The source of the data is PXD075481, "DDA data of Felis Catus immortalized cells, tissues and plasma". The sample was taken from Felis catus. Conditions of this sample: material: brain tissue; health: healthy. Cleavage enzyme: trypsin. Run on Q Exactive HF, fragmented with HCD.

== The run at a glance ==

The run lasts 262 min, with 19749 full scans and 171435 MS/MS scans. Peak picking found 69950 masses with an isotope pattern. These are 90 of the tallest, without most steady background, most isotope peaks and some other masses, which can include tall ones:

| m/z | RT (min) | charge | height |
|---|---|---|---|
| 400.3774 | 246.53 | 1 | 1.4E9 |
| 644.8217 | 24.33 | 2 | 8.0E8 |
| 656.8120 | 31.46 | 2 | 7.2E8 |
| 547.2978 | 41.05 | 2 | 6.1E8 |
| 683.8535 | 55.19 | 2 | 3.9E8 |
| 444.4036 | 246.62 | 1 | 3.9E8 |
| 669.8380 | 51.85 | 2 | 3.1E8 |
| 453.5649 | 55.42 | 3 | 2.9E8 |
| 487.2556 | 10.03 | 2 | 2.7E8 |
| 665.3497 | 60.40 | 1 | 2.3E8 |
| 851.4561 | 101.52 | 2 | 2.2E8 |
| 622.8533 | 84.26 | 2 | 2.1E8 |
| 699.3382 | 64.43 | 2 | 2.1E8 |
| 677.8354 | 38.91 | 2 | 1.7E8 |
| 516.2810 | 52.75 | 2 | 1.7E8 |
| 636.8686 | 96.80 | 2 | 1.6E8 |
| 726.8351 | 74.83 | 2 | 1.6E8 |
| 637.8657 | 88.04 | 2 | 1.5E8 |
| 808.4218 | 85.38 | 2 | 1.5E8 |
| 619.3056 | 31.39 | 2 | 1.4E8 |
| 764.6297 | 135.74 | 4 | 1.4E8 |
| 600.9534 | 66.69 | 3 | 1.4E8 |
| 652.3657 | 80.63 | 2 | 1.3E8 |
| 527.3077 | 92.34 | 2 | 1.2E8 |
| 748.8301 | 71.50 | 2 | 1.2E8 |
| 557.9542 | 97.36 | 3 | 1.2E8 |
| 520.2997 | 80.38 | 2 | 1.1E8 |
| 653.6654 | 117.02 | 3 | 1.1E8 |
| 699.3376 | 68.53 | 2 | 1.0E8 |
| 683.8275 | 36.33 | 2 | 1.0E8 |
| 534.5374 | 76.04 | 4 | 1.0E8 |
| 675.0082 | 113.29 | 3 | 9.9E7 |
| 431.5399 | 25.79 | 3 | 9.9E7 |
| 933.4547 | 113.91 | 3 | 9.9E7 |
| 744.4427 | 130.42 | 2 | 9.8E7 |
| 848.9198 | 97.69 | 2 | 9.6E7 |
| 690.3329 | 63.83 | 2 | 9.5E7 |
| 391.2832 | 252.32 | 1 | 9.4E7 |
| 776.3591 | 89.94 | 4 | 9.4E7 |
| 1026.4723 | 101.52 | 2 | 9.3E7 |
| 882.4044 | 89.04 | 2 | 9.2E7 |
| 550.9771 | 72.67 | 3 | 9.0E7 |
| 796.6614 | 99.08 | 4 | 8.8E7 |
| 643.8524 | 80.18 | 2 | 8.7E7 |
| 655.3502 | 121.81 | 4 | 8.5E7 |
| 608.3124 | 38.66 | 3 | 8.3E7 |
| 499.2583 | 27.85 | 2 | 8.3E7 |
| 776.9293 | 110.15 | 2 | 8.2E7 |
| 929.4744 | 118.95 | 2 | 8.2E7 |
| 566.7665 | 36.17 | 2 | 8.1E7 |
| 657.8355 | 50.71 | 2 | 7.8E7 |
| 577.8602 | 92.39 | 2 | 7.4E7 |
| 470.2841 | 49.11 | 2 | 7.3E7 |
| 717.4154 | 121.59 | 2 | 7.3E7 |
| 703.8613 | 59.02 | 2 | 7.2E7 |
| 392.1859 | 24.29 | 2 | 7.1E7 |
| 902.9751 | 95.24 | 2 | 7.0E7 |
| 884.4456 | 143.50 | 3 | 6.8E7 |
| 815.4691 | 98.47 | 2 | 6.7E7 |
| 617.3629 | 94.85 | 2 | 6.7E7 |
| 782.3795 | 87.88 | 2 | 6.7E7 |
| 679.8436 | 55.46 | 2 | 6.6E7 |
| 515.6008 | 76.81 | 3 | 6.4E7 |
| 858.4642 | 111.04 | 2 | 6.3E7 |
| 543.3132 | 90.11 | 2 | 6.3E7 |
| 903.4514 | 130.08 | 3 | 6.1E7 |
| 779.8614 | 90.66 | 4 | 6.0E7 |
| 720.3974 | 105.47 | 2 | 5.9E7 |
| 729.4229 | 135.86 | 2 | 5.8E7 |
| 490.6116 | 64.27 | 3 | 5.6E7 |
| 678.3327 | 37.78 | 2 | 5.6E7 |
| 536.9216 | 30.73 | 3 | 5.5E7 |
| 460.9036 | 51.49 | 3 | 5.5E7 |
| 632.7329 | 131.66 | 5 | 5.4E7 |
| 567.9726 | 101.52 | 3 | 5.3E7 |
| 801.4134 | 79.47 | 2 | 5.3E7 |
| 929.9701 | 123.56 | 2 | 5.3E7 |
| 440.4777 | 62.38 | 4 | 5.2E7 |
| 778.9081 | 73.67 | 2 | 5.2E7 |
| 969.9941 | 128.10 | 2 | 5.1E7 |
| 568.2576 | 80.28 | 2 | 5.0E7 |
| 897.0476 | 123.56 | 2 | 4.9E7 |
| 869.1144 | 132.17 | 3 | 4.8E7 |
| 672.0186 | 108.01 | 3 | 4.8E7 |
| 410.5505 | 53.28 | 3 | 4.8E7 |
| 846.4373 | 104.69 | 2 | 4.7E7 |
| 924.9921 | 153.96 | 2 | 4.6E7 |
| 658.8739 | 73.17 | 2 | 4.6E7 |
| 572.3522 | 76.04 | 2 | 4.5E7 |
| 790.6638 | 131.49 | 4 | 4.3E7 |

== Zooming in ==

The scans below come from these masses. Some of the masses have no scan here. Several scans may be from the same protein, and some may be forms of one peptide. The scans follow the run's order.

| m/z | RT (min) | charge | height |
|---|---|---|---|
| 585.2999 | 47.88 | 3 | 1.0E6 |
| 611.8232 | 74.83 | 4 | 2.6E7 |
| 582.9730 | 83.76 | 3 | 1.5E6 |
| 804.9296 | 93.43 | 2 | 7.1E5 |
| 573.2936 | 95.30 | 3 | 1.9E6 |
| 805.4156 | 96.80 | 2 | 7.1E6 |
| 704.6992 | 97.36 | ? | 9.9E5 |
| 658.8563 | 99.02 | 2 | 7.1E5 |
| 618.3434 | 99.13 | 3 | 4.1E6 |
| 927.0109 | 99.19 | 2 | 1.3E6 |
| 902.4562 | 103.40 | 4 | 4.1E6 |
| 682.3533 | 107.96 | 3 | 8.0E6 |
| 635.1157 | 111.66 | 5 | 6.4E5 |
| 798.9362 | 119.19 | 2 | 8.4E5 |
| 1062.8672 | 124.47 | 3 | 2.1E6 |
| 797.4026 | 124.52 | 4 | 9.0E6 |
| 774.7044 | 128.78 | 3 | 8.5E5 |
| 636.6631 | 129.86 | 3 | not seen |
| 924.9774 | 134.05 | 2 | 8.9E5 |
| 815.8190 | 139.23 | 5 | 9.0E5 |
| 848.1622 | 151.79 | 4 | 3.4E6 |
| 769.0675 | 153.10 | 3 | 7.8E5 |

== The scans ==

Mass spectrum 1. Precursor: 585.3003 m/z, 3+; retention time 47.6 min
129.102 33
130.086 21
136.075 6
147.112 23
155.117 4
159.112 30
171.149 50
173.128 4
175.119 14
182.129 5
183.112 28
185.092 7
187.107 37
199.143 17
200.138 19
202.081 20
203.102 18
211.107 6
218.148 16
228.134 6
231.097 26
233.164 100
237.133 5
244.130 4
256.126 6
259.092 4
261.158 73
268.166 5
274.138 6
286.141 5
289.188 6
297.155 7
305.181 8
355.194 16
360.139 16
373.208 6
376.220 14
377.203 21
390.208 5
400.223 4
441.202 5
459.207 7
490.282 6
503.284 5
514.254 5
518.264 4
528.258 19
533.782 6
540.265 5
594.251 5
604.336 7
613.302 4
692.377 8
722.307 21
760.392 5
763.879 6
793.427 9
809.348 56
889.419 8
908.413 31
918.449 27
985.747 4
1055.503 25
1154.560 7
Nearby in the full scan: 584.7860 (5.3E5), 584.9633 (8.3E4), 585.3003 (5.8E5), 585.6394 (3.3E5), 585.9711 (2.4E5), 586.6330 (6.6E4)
Ion assignments: y(1) = 147.11; y(2) = 218.15; y(3) = 289.19; y(5)(2+) = 274.14; y(9) = 918.45; y(10) = 1055.50; y(10)(2+) = 528.26; y(11) = 1154.56; y(15)(2+) = 763.88; b(3) = 228.13; y(1)-18 = 129.10; y(1)-17 = 130.09; y(4)-18 = 400.22; b(4)-18 = 297.16; a(3) = 200.14; internal-GVS = 244.13; internal-VSVS = 373.21; internal-LSEE = 459.21
Candidates:
#1 AGVSVSVVHGNLSEEAAK	fairly high
Protein: coproporphyrinogen oxidase (CPOX, A0ABI7XGG9)

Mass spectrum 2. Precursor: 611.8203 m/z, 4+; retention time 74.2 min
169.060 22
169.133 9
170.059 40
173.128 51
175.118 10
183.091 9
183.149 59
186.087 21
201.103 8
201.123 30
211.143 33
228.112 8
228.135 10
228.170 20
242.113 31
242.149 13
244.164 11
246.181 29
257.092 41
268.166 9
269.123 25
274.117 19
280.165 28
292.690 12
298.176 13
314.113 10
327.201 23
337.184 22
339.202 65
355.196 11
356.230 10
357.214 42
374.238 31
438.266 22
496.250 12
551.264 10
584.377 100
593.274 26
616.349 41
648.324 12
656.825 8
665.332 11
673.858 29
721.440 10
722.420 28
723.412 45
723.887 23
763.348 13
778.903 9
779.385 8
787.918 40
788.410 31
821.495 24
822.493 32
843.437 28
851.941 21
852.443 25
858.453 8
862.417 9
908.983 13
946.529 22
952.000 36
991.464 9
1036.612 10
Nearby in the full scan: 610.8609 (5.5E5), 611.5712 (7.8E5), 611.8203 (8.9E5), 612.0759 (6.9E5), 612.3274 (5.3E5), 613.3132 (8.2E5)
Ion assignments: y(2) = 246.18; y(3) = 374.24; y(4)(2+) = 244.16; y(5) = 584.38; y(5)(2+) = 292.69; y(10)(2+) = 616.35; y(11)(2+) = 673.86; y(13)(2+) = 787.92; y(14)(2+) = 851.94; y(16)(2+) = 952.00; b(2) = 274.12; y(2)-18 = 228.17; y(3)-17 = 357.21; y(13)-18(2+) = 778.90; y(14)-17(2+) = 843.44; internal-SGP = 242.11; internal-GPL = 268.17; internal-PLS-18 = 280.17; internal-PLS = 298.18; internal-PLQ = 339.20; internal-SGPL = 355.20; internal-PLQV = 438.27; y(14)(2+) 13C = 852.44
Candidates:
#1 WSGPLSLQEVDERPQHPLQVK with an M+1 precursor	low
#2 WSGPLSLQ(+0.98)EVDERPQHPLQVK	very low
A deamidated peptide is hard to tell from a heavier isotope of the unmodified one.
Protein: Phosphatidylethanolamine-binding protein 1 (PEBP1, A0ABI7Z938), if the peptide is right

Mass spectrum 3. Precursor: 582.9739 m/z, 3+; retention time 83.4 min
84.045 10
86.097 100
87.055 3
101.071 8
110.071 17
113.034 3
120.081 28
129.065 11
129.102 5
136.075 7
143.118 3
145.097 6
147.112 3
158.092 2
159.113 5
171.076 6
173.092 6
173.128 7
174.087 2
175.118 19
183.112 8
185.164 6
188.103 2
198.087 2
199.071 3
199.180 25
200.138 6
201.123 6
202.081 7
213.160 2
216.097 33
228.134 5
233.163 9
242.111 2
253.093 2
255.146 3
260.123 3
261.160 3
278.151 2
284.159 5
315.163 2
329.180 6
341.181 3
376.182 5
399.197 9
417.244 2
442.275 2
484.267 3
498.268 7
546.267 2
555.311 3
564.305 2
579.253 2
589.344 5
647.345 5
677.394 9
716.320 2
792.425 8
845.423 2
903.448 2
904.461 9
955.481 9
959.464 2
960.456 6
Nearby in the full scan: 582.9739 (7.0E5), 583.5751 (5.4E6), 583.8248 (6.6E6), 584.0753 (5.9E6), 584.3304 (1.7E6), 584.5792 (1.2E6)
Ion assignments: y(1) = 175.12; y(3) = 417.24; y(4) = 564.31; y(5) = 677.39; b(7) = 792.43; b(8) = 955.48; y(1)-17 = 158.09; a(2) = 199.18; internal-SI-28 = 173.13; internal-NS-28 = 174.09; internal-SI-18 = 183.11; internal-IN-28 = 200.14; internal-SI = 201.12; internal-NS = 202.08; internal-IN = 228.13; internal-INS = 315.16; internal-DLF = 376.18; imm. E-18 = 84.05; imm. L/I = 86.10; imm. N = 87.06; imm. H = 110.07; imm. F = 120.08; imm. Y = 136.08
Candidates:
#1 LINSINHYDLFIER	fairly high
Protein: 5'-nucleotidase, cytosolic IA (NT5C1A, A0ABI8AHL0)

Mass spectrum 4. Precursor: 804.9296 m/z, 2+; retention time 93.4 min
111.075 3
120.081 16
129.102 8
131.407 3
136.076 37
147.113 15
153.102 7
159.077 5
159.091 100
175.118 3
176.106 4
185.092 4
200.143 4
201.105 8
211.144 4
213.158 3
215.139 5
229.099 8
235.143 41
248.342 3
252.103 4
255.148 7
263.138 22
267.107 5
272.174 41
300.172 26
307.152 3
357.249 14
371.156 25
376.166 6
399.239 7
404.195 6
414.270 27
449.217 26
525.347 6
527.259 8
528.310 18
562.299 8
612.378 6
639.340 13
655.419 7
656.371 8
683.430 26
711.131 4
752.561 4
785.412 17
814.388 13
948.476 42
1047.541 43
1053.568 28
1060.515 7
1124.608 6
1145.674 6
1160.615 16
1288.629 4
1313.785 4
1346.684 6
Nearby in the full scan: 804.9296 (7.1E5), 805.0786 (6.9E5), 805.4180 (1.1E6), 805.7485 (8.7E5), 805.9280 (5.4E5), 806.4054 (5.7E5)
Ion assignments: y(1) = 147.11; y(3) = 357.25; y(4) = 414.27; y(5) = 528.31; y(6) = 656.37; y(7) = 785.41; y(8) = 948.48; y(9) = 1047.54; y(10) = 1160.62; b(2) = 263.14; b(3) = 449.22; b(4) = 562.30; y(1)-18 = 129.10; y(6)-17 = 639.34; a(2) = 235.14; internal-PL = 211.14; internal-LV = 213.16; internal-WL-28 = 272.17; internal-WL = 300.17; internal-VWL = 399.24; imm. Y = 136.08; imm. W = 159.09
Candidates:
#1 YVWLVYEQNGPLK	high
Protein: Phosphatidylethanolamine-binding protein 1 (PEBP1, A0ABI7Z938)

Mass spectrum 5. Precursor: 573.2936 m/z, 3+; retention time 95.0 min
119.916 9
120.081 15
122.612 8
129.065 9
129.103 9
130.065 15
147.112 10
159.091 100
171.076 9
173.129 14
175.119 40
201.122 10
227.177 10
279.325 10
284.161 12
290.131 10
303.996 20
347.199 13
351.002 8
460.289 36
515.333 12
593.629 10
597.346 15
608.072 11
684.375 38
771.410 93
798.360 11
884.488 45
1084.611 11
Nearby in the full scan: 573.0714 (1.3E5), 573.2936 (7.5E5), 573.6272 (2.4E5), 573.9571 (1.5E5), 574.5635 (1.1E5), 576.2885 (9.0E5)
Ion assignments: y(1) = 175.12; y(3) = 347.20; y(4) = 460.29; y(5) = 597.35; y(6) = 684.38; y(7) = 771.41; y(8) = 884.49; y(10) = 1084.61; internal-SI-28 = 173.13; internal-SI = 201.12; internal-II = 227.18; imm. W = 159.09
Candidates:
#1 QSMWTSIISSHLATR	high
Protein: Dihydropteridine reductase (QDPR, A0ABI7Z0V0)

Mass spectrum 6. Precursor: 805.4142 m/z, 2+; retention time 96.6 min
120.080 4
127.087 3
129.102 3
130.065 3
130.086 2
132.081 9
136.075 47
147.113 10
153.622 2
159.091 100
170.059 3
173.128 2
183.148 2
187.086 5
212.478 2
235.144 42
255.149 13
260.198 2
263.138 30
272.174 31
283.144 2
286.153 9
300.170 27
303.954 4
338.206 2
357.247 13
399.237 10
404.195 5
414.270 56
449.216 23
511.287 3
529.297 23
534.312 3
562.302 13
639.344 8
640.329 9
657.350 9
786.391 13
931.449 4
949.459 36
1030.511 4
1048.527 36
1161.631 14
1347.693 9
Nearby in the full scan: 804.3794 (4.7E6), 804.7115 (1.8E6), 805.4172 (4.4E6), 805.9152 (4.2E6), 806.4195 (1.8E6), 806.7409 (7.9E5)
Compared with scan 4, the neutral mass is about 0.97 Da heavier. Recurring here: that scan's b(2), b(3), b(4), y(1), y(3) and y(4). Shifted by that mass: that scan's y(6) to 657.35, y(7) to 786.39, y(8) to 949.46, y(9) to 1048.53.
Ion assignments: y(1) = 147.11; y(2) = 260.20; y(3) = 357.25; y(4) = 414.27; y(5) = 529.30; y(6) = 657.35; y(7) = 786.39; y(8) = 949.46; y(9) = 1048.53; y(11) = 1347.69; b(2) = 263.14; b(3) = 449.22; b(4) = 562.30; y(1)-18 = 129.10; y(1)-17 = 130.09; y(6)-17 = 640.33; y(8)-18 = 931.45; y(9)-18 = 1030.51; a(2) = 235.14; internal-WL-28 = 272.17; internal-VW = 286.15; internal-WL = 300.17; internal-VWL = 399.24; imm. Y = 136.08; imm. W = 159.09
Candidates:
#1 YVWLVYEQN(+0.98)GPLK	high
Protein: Phosphatidylethanolamine-binding protein 1 (PEBP1, A0ABI7Z938)

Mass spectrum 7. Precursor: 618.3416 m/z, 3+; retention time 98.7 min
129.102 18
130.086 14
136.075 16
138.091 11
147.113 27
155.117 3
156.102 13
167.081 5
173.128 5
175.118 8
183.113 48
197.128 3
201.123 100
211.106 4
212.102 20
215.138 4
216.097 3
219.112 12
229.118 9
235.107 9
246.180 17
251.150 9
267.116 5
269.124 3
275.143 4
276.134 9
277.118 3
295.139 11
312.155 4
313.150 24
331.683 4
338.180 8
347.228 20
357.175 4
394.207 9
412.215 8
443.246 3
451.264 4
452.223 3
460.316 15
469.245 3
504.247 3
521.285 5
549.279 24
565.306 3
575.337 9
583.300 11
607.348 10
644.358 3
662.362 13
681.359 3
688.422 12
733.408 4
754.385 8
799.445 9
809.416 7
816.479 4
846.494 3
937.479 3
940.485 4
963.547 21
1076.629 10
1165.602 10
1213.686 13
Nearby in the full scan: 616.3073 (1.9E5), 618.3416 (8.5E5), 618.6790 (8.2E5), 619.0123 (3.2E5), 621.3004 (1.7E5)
Ion assignments: y(1) = 147.11; y(2) = 246.18; y(3) = 347.23; y(4) = 460.32; y(5) = 575.34; y(6) = 688.42; y(7) = 816.48; y(8) = 963.55; y(9) = 1076.63; y(10) = 1213.69; y(10)(2+) = 607.35; b(2) = 229.12; b(10) = 1165.60; b(10)(2+) = 583.30; y(1)-18 = 129.10; y(1)-17 = 130.09; y(7)-17 = 799.45; b(2)-18 = 211.11; a(2) = 201.12; internal-VP = 197.13; internal-PN = 212.10; internal-IT = 215.14; internal-NT = 216.10; internal-HL = 251.15; internal-FQ = 276.13; internal-PNT-18 = 295.14; internal-PNT = 313.15; internal-TVH = 338.18; internal-QLD = 357.18; internal-VPNT = 412.22; internal-LDIT = 443.25; internal-TVHL = 451.26; internal-NTVH = 452.22; internal-FQLD = 504.25; internal-PNTVH = 549.28; internal-PNTVHL = 662.36
Candidates:
#1 EVPNTVHLFQLDITVK	high
Protein: NADH dehydrogenase [ubiquinone] 1 alpha subcomplex subunit 6 (NDUFA6, A0ABI7ZHZ0)

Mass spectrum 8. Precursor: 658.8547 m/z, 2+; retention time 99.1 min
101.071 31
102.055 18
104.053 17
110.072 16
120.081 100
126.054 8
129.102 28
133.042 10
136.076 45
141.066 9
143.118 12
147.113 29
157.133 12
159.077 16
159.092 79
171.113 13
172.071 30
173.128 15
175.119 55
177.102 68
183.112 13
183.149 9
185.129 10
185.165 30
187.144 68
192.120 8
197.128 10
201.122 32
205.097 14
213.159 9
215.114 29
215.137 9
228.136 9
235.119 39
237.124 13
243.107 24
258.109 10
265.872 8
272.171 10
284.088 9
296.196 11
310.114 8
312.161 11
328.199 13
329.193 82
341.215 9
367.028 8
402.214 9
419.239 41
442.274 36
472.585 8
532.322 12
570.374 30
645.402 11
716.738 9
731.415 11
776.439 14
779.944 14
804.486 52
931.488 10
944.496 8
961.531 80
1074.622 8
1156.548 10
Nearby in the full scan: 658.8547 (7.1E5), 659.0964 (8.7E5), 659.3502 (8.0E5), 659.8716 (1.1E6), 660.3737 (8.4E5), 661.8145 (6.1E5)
Ion assignments: y(1) = 175.12; y(3) = 419.24; y(4) = 532.32; y(5) = 645.40; y(6) = 776.44; y(8) = 961.53; y(9) = 1074.62; b(3) = 172.07; b(4) = 243.11; y(3)-17 = 402.21; y(8)-17 = 944.50; a(4) = 215.11; imm. Q = 101.07; imm. M = 104.05; imm. F = 120.08
Candidates:
#1 GGGAIGQMLLPFR	high
Protein: Short chain dehydrogenase/reductase family 39U member 1 (SDR39U1, A0ABI7Y9Z7)

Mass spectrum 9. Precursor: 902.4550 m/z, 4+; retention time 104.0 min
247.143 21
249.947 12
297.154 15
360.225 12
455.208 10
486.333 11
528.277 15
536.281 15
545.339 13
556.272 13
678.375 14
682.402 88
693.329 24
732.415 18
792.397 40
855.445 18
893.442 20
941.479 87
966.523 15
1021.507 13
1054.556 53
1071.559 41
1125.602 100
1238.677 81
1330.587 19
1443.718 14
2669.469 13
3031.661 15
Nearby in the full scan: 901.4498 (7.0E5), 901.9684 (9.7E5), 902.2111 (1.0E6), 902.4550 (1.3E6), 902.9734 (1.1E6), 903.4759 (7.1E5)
Ion assignments: y(5) = 545.34; y(6) = 682.40; y(9) = 941.48; y(10) = 1054.56; y(11) = 1125.60; y(12) = 1238.68; b(7) = 693.33; b(8) = 792.40; b(9) = 893.44; b(11) = 1021.51
Candidates:
#1 HVGDLGNVTAGKDGVANVSMEDSLIALSGDHSIIGR with an M+2 precursor	medium
#2 HVGDLGNVTAGKDGVAN(+0.98)VSMEDSLIALSGDHSIIGR with an M+1 precursor	very low
A deamidated peptide is hard to tell from a heavier isotope of the unmodified one.
Protein: Superoxide dismutase [Cu-Zn] (A0ABI7XFM9)

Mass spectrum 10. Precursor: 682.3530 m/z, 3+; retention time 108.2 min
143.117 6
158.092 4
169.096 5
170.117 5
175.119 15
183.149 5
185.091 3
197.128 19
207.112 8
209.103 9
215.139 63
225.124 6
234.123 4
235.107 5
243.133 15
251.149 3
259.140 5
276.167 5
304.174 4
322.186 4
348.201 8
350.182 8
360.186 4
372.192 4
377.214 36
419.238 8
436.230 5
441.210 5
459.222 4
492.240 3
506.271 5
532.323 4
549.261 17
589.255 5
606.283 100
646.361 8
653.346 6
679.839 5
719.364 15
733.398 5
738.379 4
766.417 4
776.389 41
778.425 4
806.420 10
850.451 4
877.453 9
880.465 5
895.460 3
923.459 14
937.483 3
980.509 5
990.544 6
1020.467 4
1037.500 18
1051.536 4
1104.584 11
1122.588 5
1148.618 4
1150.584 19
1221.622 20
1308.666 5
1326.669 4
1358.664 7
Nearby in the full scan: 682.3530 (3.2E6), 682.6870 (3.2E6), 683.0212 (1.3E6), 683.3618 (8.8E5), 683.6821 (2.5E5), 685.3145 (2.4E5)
Ion assignments: y(1) = 175.12; y(2) = 276.17; y(3) = 377.21; y(4) = 492.24; y(5) = 549.26; y(6) = 606.28; y(7) = 719.36; y(7)(2+) = 360.19; y(8) = 776.39; y(9) = 923.46; y(10) = 1037.50; y(11) = 1150.58; y(12) = 1221.62; y(13) = 1358.66; y(13)(2+) = 679.84; b(2) = 243.13; b(8) = 895.46; b(10) = 1122.59; b(12) = 1326.67; y(1)-17 = 158.09; y(2)-17 = 259.14; y(6)-17 = 589.26; y(10)-17 = 1020.47; b(2)-18 = 225.12; b(3)-18 = 372.19; b(4)-18 = 459.22; b(7)-18 = 806.42; b(8)-18 = 877.45; b(9)-18 = 990.54; b(10)-18 = 1104.58; b(12)-18 = 1308.67; a(2) = 215.14; internal-SP = 185.09; internal-FS-28 = 207.11; internal-HA = 209.10; internal-FS = 235.11; internal-LH = 251.15; internal-LHA = 322.19; internal-PLH = 348.20; internal-PLHA = 419.24; internal-HALN = 436.23; internal-PLHAL = 532.32; internal-PLHALN = 646.36
Candidates:
#1 ELFSPLHALNFGIGGDTTR	high
Protein: Platelet-activating factor acetylhydrolase IB subunit alpha2 (PAFAH1B2, A0ABI8AD62)

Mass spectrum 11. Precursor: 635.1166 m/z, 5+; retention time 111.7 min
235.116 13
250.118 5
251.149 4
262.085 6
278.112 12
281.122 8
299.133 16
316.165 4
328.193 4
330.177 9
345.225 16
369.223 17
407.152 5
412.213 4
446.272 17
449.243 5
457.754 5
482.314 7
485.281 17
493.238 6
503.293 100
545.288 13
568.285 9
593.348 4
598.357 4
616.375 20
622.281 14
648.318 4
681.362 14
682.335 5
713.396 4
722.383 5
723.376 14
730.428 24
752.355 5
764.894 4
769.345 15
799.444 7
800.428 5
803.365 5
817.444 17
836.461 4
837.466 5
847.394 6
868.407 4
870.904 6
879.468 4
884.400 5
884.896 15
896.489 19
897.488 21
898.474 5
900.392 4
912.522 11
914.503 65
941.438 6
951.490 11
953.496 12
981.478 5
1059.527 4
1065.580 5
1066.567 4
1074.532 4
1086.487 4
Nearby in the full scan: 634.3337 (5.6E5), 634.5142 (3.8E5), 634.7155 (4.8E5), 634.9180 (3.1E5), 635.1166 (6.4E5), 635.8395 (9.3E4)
Ion assignments: y(3) = 345.23; y(4) = 446.27; y(5) = 503.29; y(6) = 616.38; y(7) = 730.43; y(8) = 817.44; y(9) = 914.50; y(9)(2+) = 457.75; y(10) = 1074.53; b(3) = 330.18; b(4) = 493.24; b(5) = 622.28; b(6) = 769.35; b(7) = 900.39; b(8) = 1086.49; b(13)(2+) = 803.37; b(14)(2+) = 884.90; b(15)(2+) = 941.44; y(3)-17 = 328.19; y(5)-18 = 485.28; y(6)-18 = 598.36; y(7)-17 = 713.40; y(8)-18 = 799.44; y(8)-17 = 800.43; y(9)-18 = 896.49; y(9)-17 = 897.49; y(9)-17(2+) = 449.24; internal-PH = 235.12; internal-NY-28 = 250.12; internal-HL = 251.15; internal-TC(+57.02) = 262.09; internal-NY = 278.11; internal-PSN-18 = 281.12; internal-PSN = 299.13; internal-PHLGY = 568.29
Candidates:
#1 SKNYEFMWN(+0.98)PHLGYILTC(+57.02)PSNLGTGLR with an M+2 precursor	medium
#2 SKNYEFMWNPHLGYILTC(+57.02)PSNLGTGLR with an M+3 precursor	very low
A deamidated peptide is hard to tell from a heavier isotope of the unmodified one.
Protein: Creatine kinase B-type (CKB, A0ABI7XBY7)

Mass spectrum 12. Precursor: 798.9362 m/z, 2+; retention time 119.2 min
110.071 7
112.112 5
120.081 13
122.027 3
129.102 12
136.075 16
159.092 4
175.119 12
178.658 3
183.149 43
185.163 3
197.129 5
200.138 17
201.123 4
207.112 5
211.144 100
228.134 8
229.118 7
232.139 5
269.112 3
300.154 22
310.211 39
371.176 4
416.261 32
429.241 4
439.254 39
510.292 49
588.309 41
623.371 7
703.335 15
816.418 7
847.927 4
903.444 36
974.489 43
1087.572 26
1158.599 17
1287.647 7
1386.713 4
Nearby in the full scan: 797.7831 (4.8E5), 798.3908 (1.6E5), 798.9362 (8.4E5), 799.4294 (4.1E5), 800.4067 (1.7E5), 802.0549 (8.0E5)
Ion assignments: y(1) = 175.12; y(2) = 232.14; y(4) = 416.26; y(6) = 588.31; y(7) = 703.34; y(8) = 816.42; y(9) = 903.44; y(10) = 974.49; y(11) = 1087.57; y(12) = 1158.60; y(13) = 1287.65; y(14) = 1386.71; b(2) = 211.14; b(3) = 310.21; b(4) = 439.25; b(5) = 510.29; b(6) = 623.37; a(1) = 112.11; a(2) = 183.15; internal-SL = 201.12; internal-VE = 229.12; internal-AVE = 300.15
Candidates:
#1 (+26.02)-LAVEALASLDGDLAGR	fairly high
Protein: Creatine kinase B-type (CKB, A0ABI7XBY7)

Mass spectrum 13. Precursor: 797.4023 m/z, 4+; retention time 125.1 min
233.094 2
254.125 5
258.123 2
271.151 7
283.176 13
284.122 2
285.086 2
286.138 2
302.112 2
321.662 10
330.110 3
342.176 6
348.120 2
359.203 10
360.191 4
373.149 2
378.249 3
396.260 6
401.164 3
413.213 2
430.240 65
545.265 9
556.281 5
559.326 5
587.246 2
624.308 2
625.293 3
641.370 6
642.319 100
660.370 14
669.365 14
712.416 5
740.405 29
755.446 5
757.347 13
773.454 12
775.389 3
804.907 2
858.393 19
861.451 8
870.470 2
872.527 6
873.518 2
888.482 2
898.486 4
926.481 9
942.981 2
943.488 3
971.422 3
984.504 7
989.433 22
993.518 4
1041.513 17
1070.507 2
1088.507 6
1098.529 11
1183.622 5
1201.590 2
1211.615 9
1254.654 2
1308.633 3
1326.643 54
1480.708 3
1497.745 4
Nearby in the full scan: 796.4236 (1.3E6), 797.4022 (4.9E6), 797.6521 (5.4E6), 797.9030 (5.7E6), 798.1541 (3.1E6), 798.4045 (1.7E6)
Ion assignments: y(3) = 359.20; y(4) = 430.24; y(5) = 545.27; y(6) = 642.32; y(6)(2+) = 321.66; y(7) = 757.35; y(8) = 858.39; y(9) = 989.43; y(10) = 1088.51; y(11) = 1201.59; b(2) = 271.15; b(5) = 556.28; b(6) = 669.37; b(7) = 740.41; b(8) = 926.48; b(9) = 1041.51; b(10) = 1098.53; b(11) = 1211.62; b(12) = 1326.64; b(14) = 1480.71; b(15)(2+) = 804.91; b(16)(2+) = 861.45; b(17)(2+) = 942.98; y(3)-17 = 342.18; y(4)-17 = 413.21; y(6)-18 = 624.31; y(6)-17 = 625.29; y(9)-18 = 971.42; b(2)-17 = 254.13; b(12)-18 = 1308.63; b(18)-18(2+) = 984.50; b(28)-18(2+) = 1497.75; a(6) = 641.37; a(8) = 898.49; a(11) = 1183.62; internal-MT = 233.09; internal-AW = 258.12; internal-PGK = 283.18; internal-PDA = 284.12; internal-PTS = 286.14; internal-WD = 302.11; internal-MTD-18 = 330.11; internal-MTD = 348.12; internal-AWD = 373.15; internal-PGKL = 396.26; internal-DGLD = 401.16; internal-PGKLY = 559.33; internal-PGKLYT = 660.37; b(17)(2+) 13C = 943.49
Candidates:
#1 NRPTSIAWDGLDPGKLYTLVMTDPDAPSR	high
Protein: Phosphatidylethanolamine-binding protein 1 (PEBP1, A0ABI7Z938)

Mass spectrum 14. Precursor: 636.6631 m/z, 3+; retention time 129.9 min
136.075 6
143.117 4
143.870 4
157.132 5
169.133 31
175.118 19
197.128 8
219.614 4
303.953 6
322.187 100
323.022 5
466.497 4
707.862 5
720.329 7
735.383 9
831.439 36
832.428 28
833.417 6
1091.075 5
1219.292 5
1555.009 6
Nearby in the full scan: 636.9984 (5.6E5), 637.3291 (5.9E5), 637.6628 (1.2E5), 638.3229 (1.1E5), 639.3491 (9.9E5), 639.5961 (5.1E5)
Ion assignments: y(1) = 175.12; y(2) = 322.19; y(8) = 831.44; b(6) = 720.33; a(2) = 157.13; internal-PV-28 = 169.13; internal-PV = 197.13
Candidates:
#1 LAMQEFMILPVGAANFR	medium
Protein: phosphopyruvate hydratase (ENO1, A0ABI8AHC4), if the peptide is right

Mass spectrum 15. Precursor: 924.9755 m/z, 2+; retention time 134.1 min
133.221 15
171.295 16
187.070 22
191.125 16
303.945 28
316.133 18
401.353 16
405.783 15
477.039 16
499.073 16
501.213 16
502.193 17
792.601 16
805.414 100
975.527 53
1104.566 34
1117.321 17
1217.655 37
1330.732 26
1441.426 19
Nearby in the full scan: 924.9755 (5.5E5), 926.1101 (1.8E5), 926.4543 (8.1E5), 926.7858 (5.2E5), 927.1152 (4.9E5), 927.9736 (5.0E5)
Ion assignments: y(7) = 805.41; y(9) = 975.53; y(10) = 1104.57; y(11) = 1217.66; y(12) = 1330.73; b(3)-17 = 316.13; b(5)-18 = 501.21; b(5)-17 = 502.19; internal-GE = 187.07
Candidates:
#1 QGFGELLEAVPLADSFR	fairly high
Protein: DNA-(apurinic or apyrimidinic site) endonuclease (APEX1, A0ABI7XEN7)

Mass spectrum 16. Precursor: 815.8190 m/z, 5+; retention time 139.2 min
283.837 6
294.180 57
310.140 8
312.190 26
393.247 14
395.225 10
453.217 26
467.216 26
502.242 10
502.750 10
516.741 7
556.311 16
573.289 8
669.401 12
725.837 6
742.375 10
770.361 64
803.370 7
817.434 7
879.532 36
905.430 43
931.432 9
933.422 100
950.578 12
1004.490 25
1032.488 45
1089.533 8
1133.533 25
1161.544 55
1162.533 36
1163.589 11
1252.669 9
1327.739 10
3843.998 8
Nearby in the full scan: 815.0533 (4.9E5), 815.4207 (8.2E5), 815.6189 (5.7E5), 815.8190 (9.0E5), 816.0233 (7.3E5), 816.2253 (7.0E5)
Ion assignments: y(2) = 294.18; y(3) = 393.25; y(4) = 556.31; y(5) = 669.40; y(7) = 879.53; y(8) = 950.58; y(11) = 1327.74; b(4) = 502.24; b(7) = 770.36; b(8) = 933.42; b(8)(2+) = 467.22; b(9) = 1032.49; b(9)(2+) = 516.74; b(10) = 1161.54; a(8) = 905.43; a(9) = 1004.49; a(10) = 1133.53; internal-PTI = 312.19
Candidates:
#1 VMDRPGNYVEPTIVTGLAHDASIAHTETFAPILYVFK with an M+2 precursor	fairly high
Protein: aldehyde dehydrogenase (NAD(+)) (ALDH7A1, A0ABI7ZYH5)

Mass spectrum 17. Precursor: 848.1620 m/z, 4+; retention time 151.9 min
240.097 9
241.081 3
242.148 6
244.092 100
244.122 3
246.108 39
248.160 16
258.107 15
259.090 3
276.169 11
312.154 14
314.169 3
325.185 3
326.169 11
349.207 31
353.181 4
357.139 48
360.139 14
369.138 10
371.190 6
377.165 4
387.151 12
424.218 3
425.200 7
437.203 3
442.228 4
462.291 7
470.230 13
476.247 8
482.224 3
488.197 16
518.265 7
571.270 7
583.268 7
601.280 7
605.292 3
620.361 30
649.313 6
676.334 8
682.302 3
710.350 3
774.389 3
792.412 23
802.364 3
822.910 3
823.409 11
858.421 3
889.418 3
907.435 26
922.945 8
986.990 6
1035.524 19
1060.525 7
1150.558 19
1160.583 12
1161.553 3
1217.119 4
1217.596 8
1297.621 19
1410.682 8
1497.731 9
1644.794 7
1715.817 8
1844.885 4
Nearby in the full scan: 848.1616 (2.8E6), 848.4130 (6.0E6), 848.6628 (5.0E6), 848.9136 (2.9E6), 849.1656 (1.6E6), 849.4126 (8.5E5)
Ion assignments: y(2) = 248.16; y(3) = 349.21; y(4) = 462.29; y(6) = 620.36; y(8) = 792.41; y(9) = 907.44; y(10) = 1035.52; y(10)(2+) = 518.27; y(11) = 1150.56; y(12) = 1297.62; y(12)(2+) = 649.31; y(14) = 1497.73; y(15) = 1644.79; y(15)(2+) = 822.91; y(16) = 1715.82; y(16)(2+) = 858.42; y(17) = 1844.89; y(17)(2+) = 922.95; y(18)(2+) = 986.99; y(19)(2+) = 1060.53; y(21)(2+) = 1160.58; y(22)(2+) = 1217.12; b(3) = 357.14; b(4) = 470.23; b(5) = 571.27; y(8)-18 = 774.39; y(9)-18 = 889.42; b(6)-18 = 682.30; a(4) = 442.23; internal-EQ-18 = 240.10; internal-EE-18 = 241.08; internal-QL = 242.15; internal-DQ = 244.09; internal-EQ = 258.11; internal-EE = 259.09; internal-FK = 276.17; internal-IAE = 314.17; internal-EQI-18 = 353.18; internal-TEE = 360.14; internal-EEQ-18 = 369.14; internal-EQI = 371.19; internal-EEQ = 387.15; internal-AEFK = 476.25; internal-TEEQ = 488.20
Candidates:
#1 (+42.01)-ADQLTEEQIAEFKEAFSLFDKDGDGTITTK	high
Protein: EF-hand domain-containing protein (NFYB, A0ABI7X5G1)

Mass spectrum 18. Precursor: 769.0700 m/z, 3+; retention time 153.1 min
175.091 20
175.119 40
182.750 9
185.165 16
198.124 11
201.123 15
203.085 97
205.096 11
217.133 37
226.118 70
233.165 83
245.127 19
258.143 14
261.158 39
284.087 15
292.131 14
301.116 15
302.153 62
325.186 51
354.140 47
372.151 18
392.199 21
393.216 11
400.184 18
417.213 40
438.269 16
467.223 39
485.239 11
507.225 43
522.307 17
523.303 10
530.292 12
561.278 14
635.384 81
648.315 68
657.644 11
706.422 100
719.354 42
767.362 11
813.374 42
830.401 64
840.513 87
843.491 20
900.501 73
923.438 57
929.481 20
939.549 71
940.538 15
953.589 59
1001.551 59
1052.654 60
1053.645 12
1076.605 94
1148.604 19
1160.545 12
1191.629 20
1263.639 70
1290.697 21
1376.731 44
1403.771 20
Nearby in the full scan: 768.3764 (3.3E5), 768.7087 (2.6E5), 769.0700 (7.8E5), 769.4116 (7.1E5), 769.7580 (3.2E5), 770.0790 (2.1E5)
Ion assignments: y(1) = 175.12; y(4) = 522.31; y(5) = 635.38; y(6) = 706.42; y(7) = 843.49; y(8) = 900.50; y(9) = 1001.55; y(10) = 1148.60; y(11) = 1263.64; y(12) = 1376.73; b(3) = 417.21; b(4) = 530.29; b(7) = 830.40; b(8) = 929.48; b(3)-17 = 400.18; b(7)-17 = 813.37; internal-GQD = 301.12
Candidates:
#1 (+26.02)-KFDLGQDVIDFTGHALALYR	fairly high
Protein: Rab GDP dissociation inhibitor (GDI2, A0ABI7Y7N5)

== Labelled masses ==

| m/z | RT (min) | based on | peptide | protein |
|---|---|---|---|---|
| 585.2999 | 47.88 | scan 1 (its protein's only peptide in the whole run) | AGVSVSVVHGNLSEEAAK | CPOX (rests on one peptide) |
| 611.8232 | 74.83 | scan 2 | WSGPLSLQEVDERPQHPLQVK with an M+1 precursor (uncertain) | PEBP1, if the peptide is right |
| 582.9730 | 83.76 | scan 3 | LINSINHYDLFIER | NT5C1A |
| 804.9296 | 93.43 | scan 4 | YVWLVYEQNGPLK | PEBP1 |
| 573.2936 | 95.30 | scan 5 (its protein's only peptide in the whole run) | QSMWTSIISSHLATR | QDPR (rests on one peptide) |
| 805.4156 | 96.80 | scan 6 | YVWLVYEQN(+0.98)GPLK | PEBP1 |
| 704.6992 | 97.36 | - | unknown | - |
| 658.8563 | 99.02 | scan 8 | GGGAIGQMLLPFR | SDR39U1 |
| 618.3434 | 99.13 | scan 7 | EVPNTVHLFQLDITVK | NDUFA6 |
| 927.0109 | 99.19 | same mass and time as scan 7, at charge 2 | EVPNTVHLFQLDITVK | NDUFA6 |
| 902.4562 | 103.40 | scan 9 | HVGDLGNVTAGKDGVANVSMEDSLIALSGDHSIIGR with an M+2 precursor (uncertain) | Superoxide dismutase [Cu-Zn] (A0ABI7XFM9) |
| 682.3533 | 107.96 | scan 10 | ELFSPLHALNFGIGGDTTR | PAFAH1B2 |
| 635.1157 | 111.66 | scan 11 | SKNYEFMWN(+0.98)PHLGYILTC(+57.02)PSNLGTGLR with an M+2 precursor (uncertain) | CKB |
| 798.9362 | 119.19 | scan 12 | (+26.02)-LAVEALASLDGDLAGR | CKB |
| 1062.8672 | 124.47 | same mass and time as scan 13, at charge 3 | NRPTSIAWDGLDPGKLYTLVMTDPDAPSR | PEBP1 |
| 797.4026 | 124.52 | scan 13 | NRPTSIAWDGLDPGKLYTLVMTDPDAPSR | PEBP1 |
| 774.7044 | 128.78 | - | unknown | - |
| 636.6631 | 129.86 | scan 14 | LAMQEFMILPVGAANFR (uncertain) | ENO1, if the peptide is right |
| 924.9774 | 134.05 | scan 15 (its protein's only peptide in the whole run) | QGFGELLEAVPLADSFR | APEX1 (rests on one peptide) |
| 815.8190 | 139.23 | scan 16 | VMDRPGNYVEPTIVTGLAHDASIAHTETFAPILYVFK with an M+2 precursor | ALDH7A1 |
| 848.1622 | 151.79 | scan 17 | (+42.01)-ADQLTEEQIAEFKEAFSLFDKDGDGTITTK | NFYB |
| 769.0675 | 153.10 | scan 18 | (+26.02)-KFDLGQDVIDFTGHALALYR | GDI2 |

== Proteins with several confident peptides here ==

- Scans 4, 6 and 13: 2 peptides of Phosphatidylethanolamine-binding protein 1 (PEBP1, A0ABI7Z938). These scans cover residues 91-119 and 163-175 of its 230 residues. Scan 2 may belong here too.
- Scans 11 and 12: 2 peptides of Creatine kinase B-type (CKB, A0ABI7XBY7). These scans cover residues 240-255 and 349-375 of its 464 residues.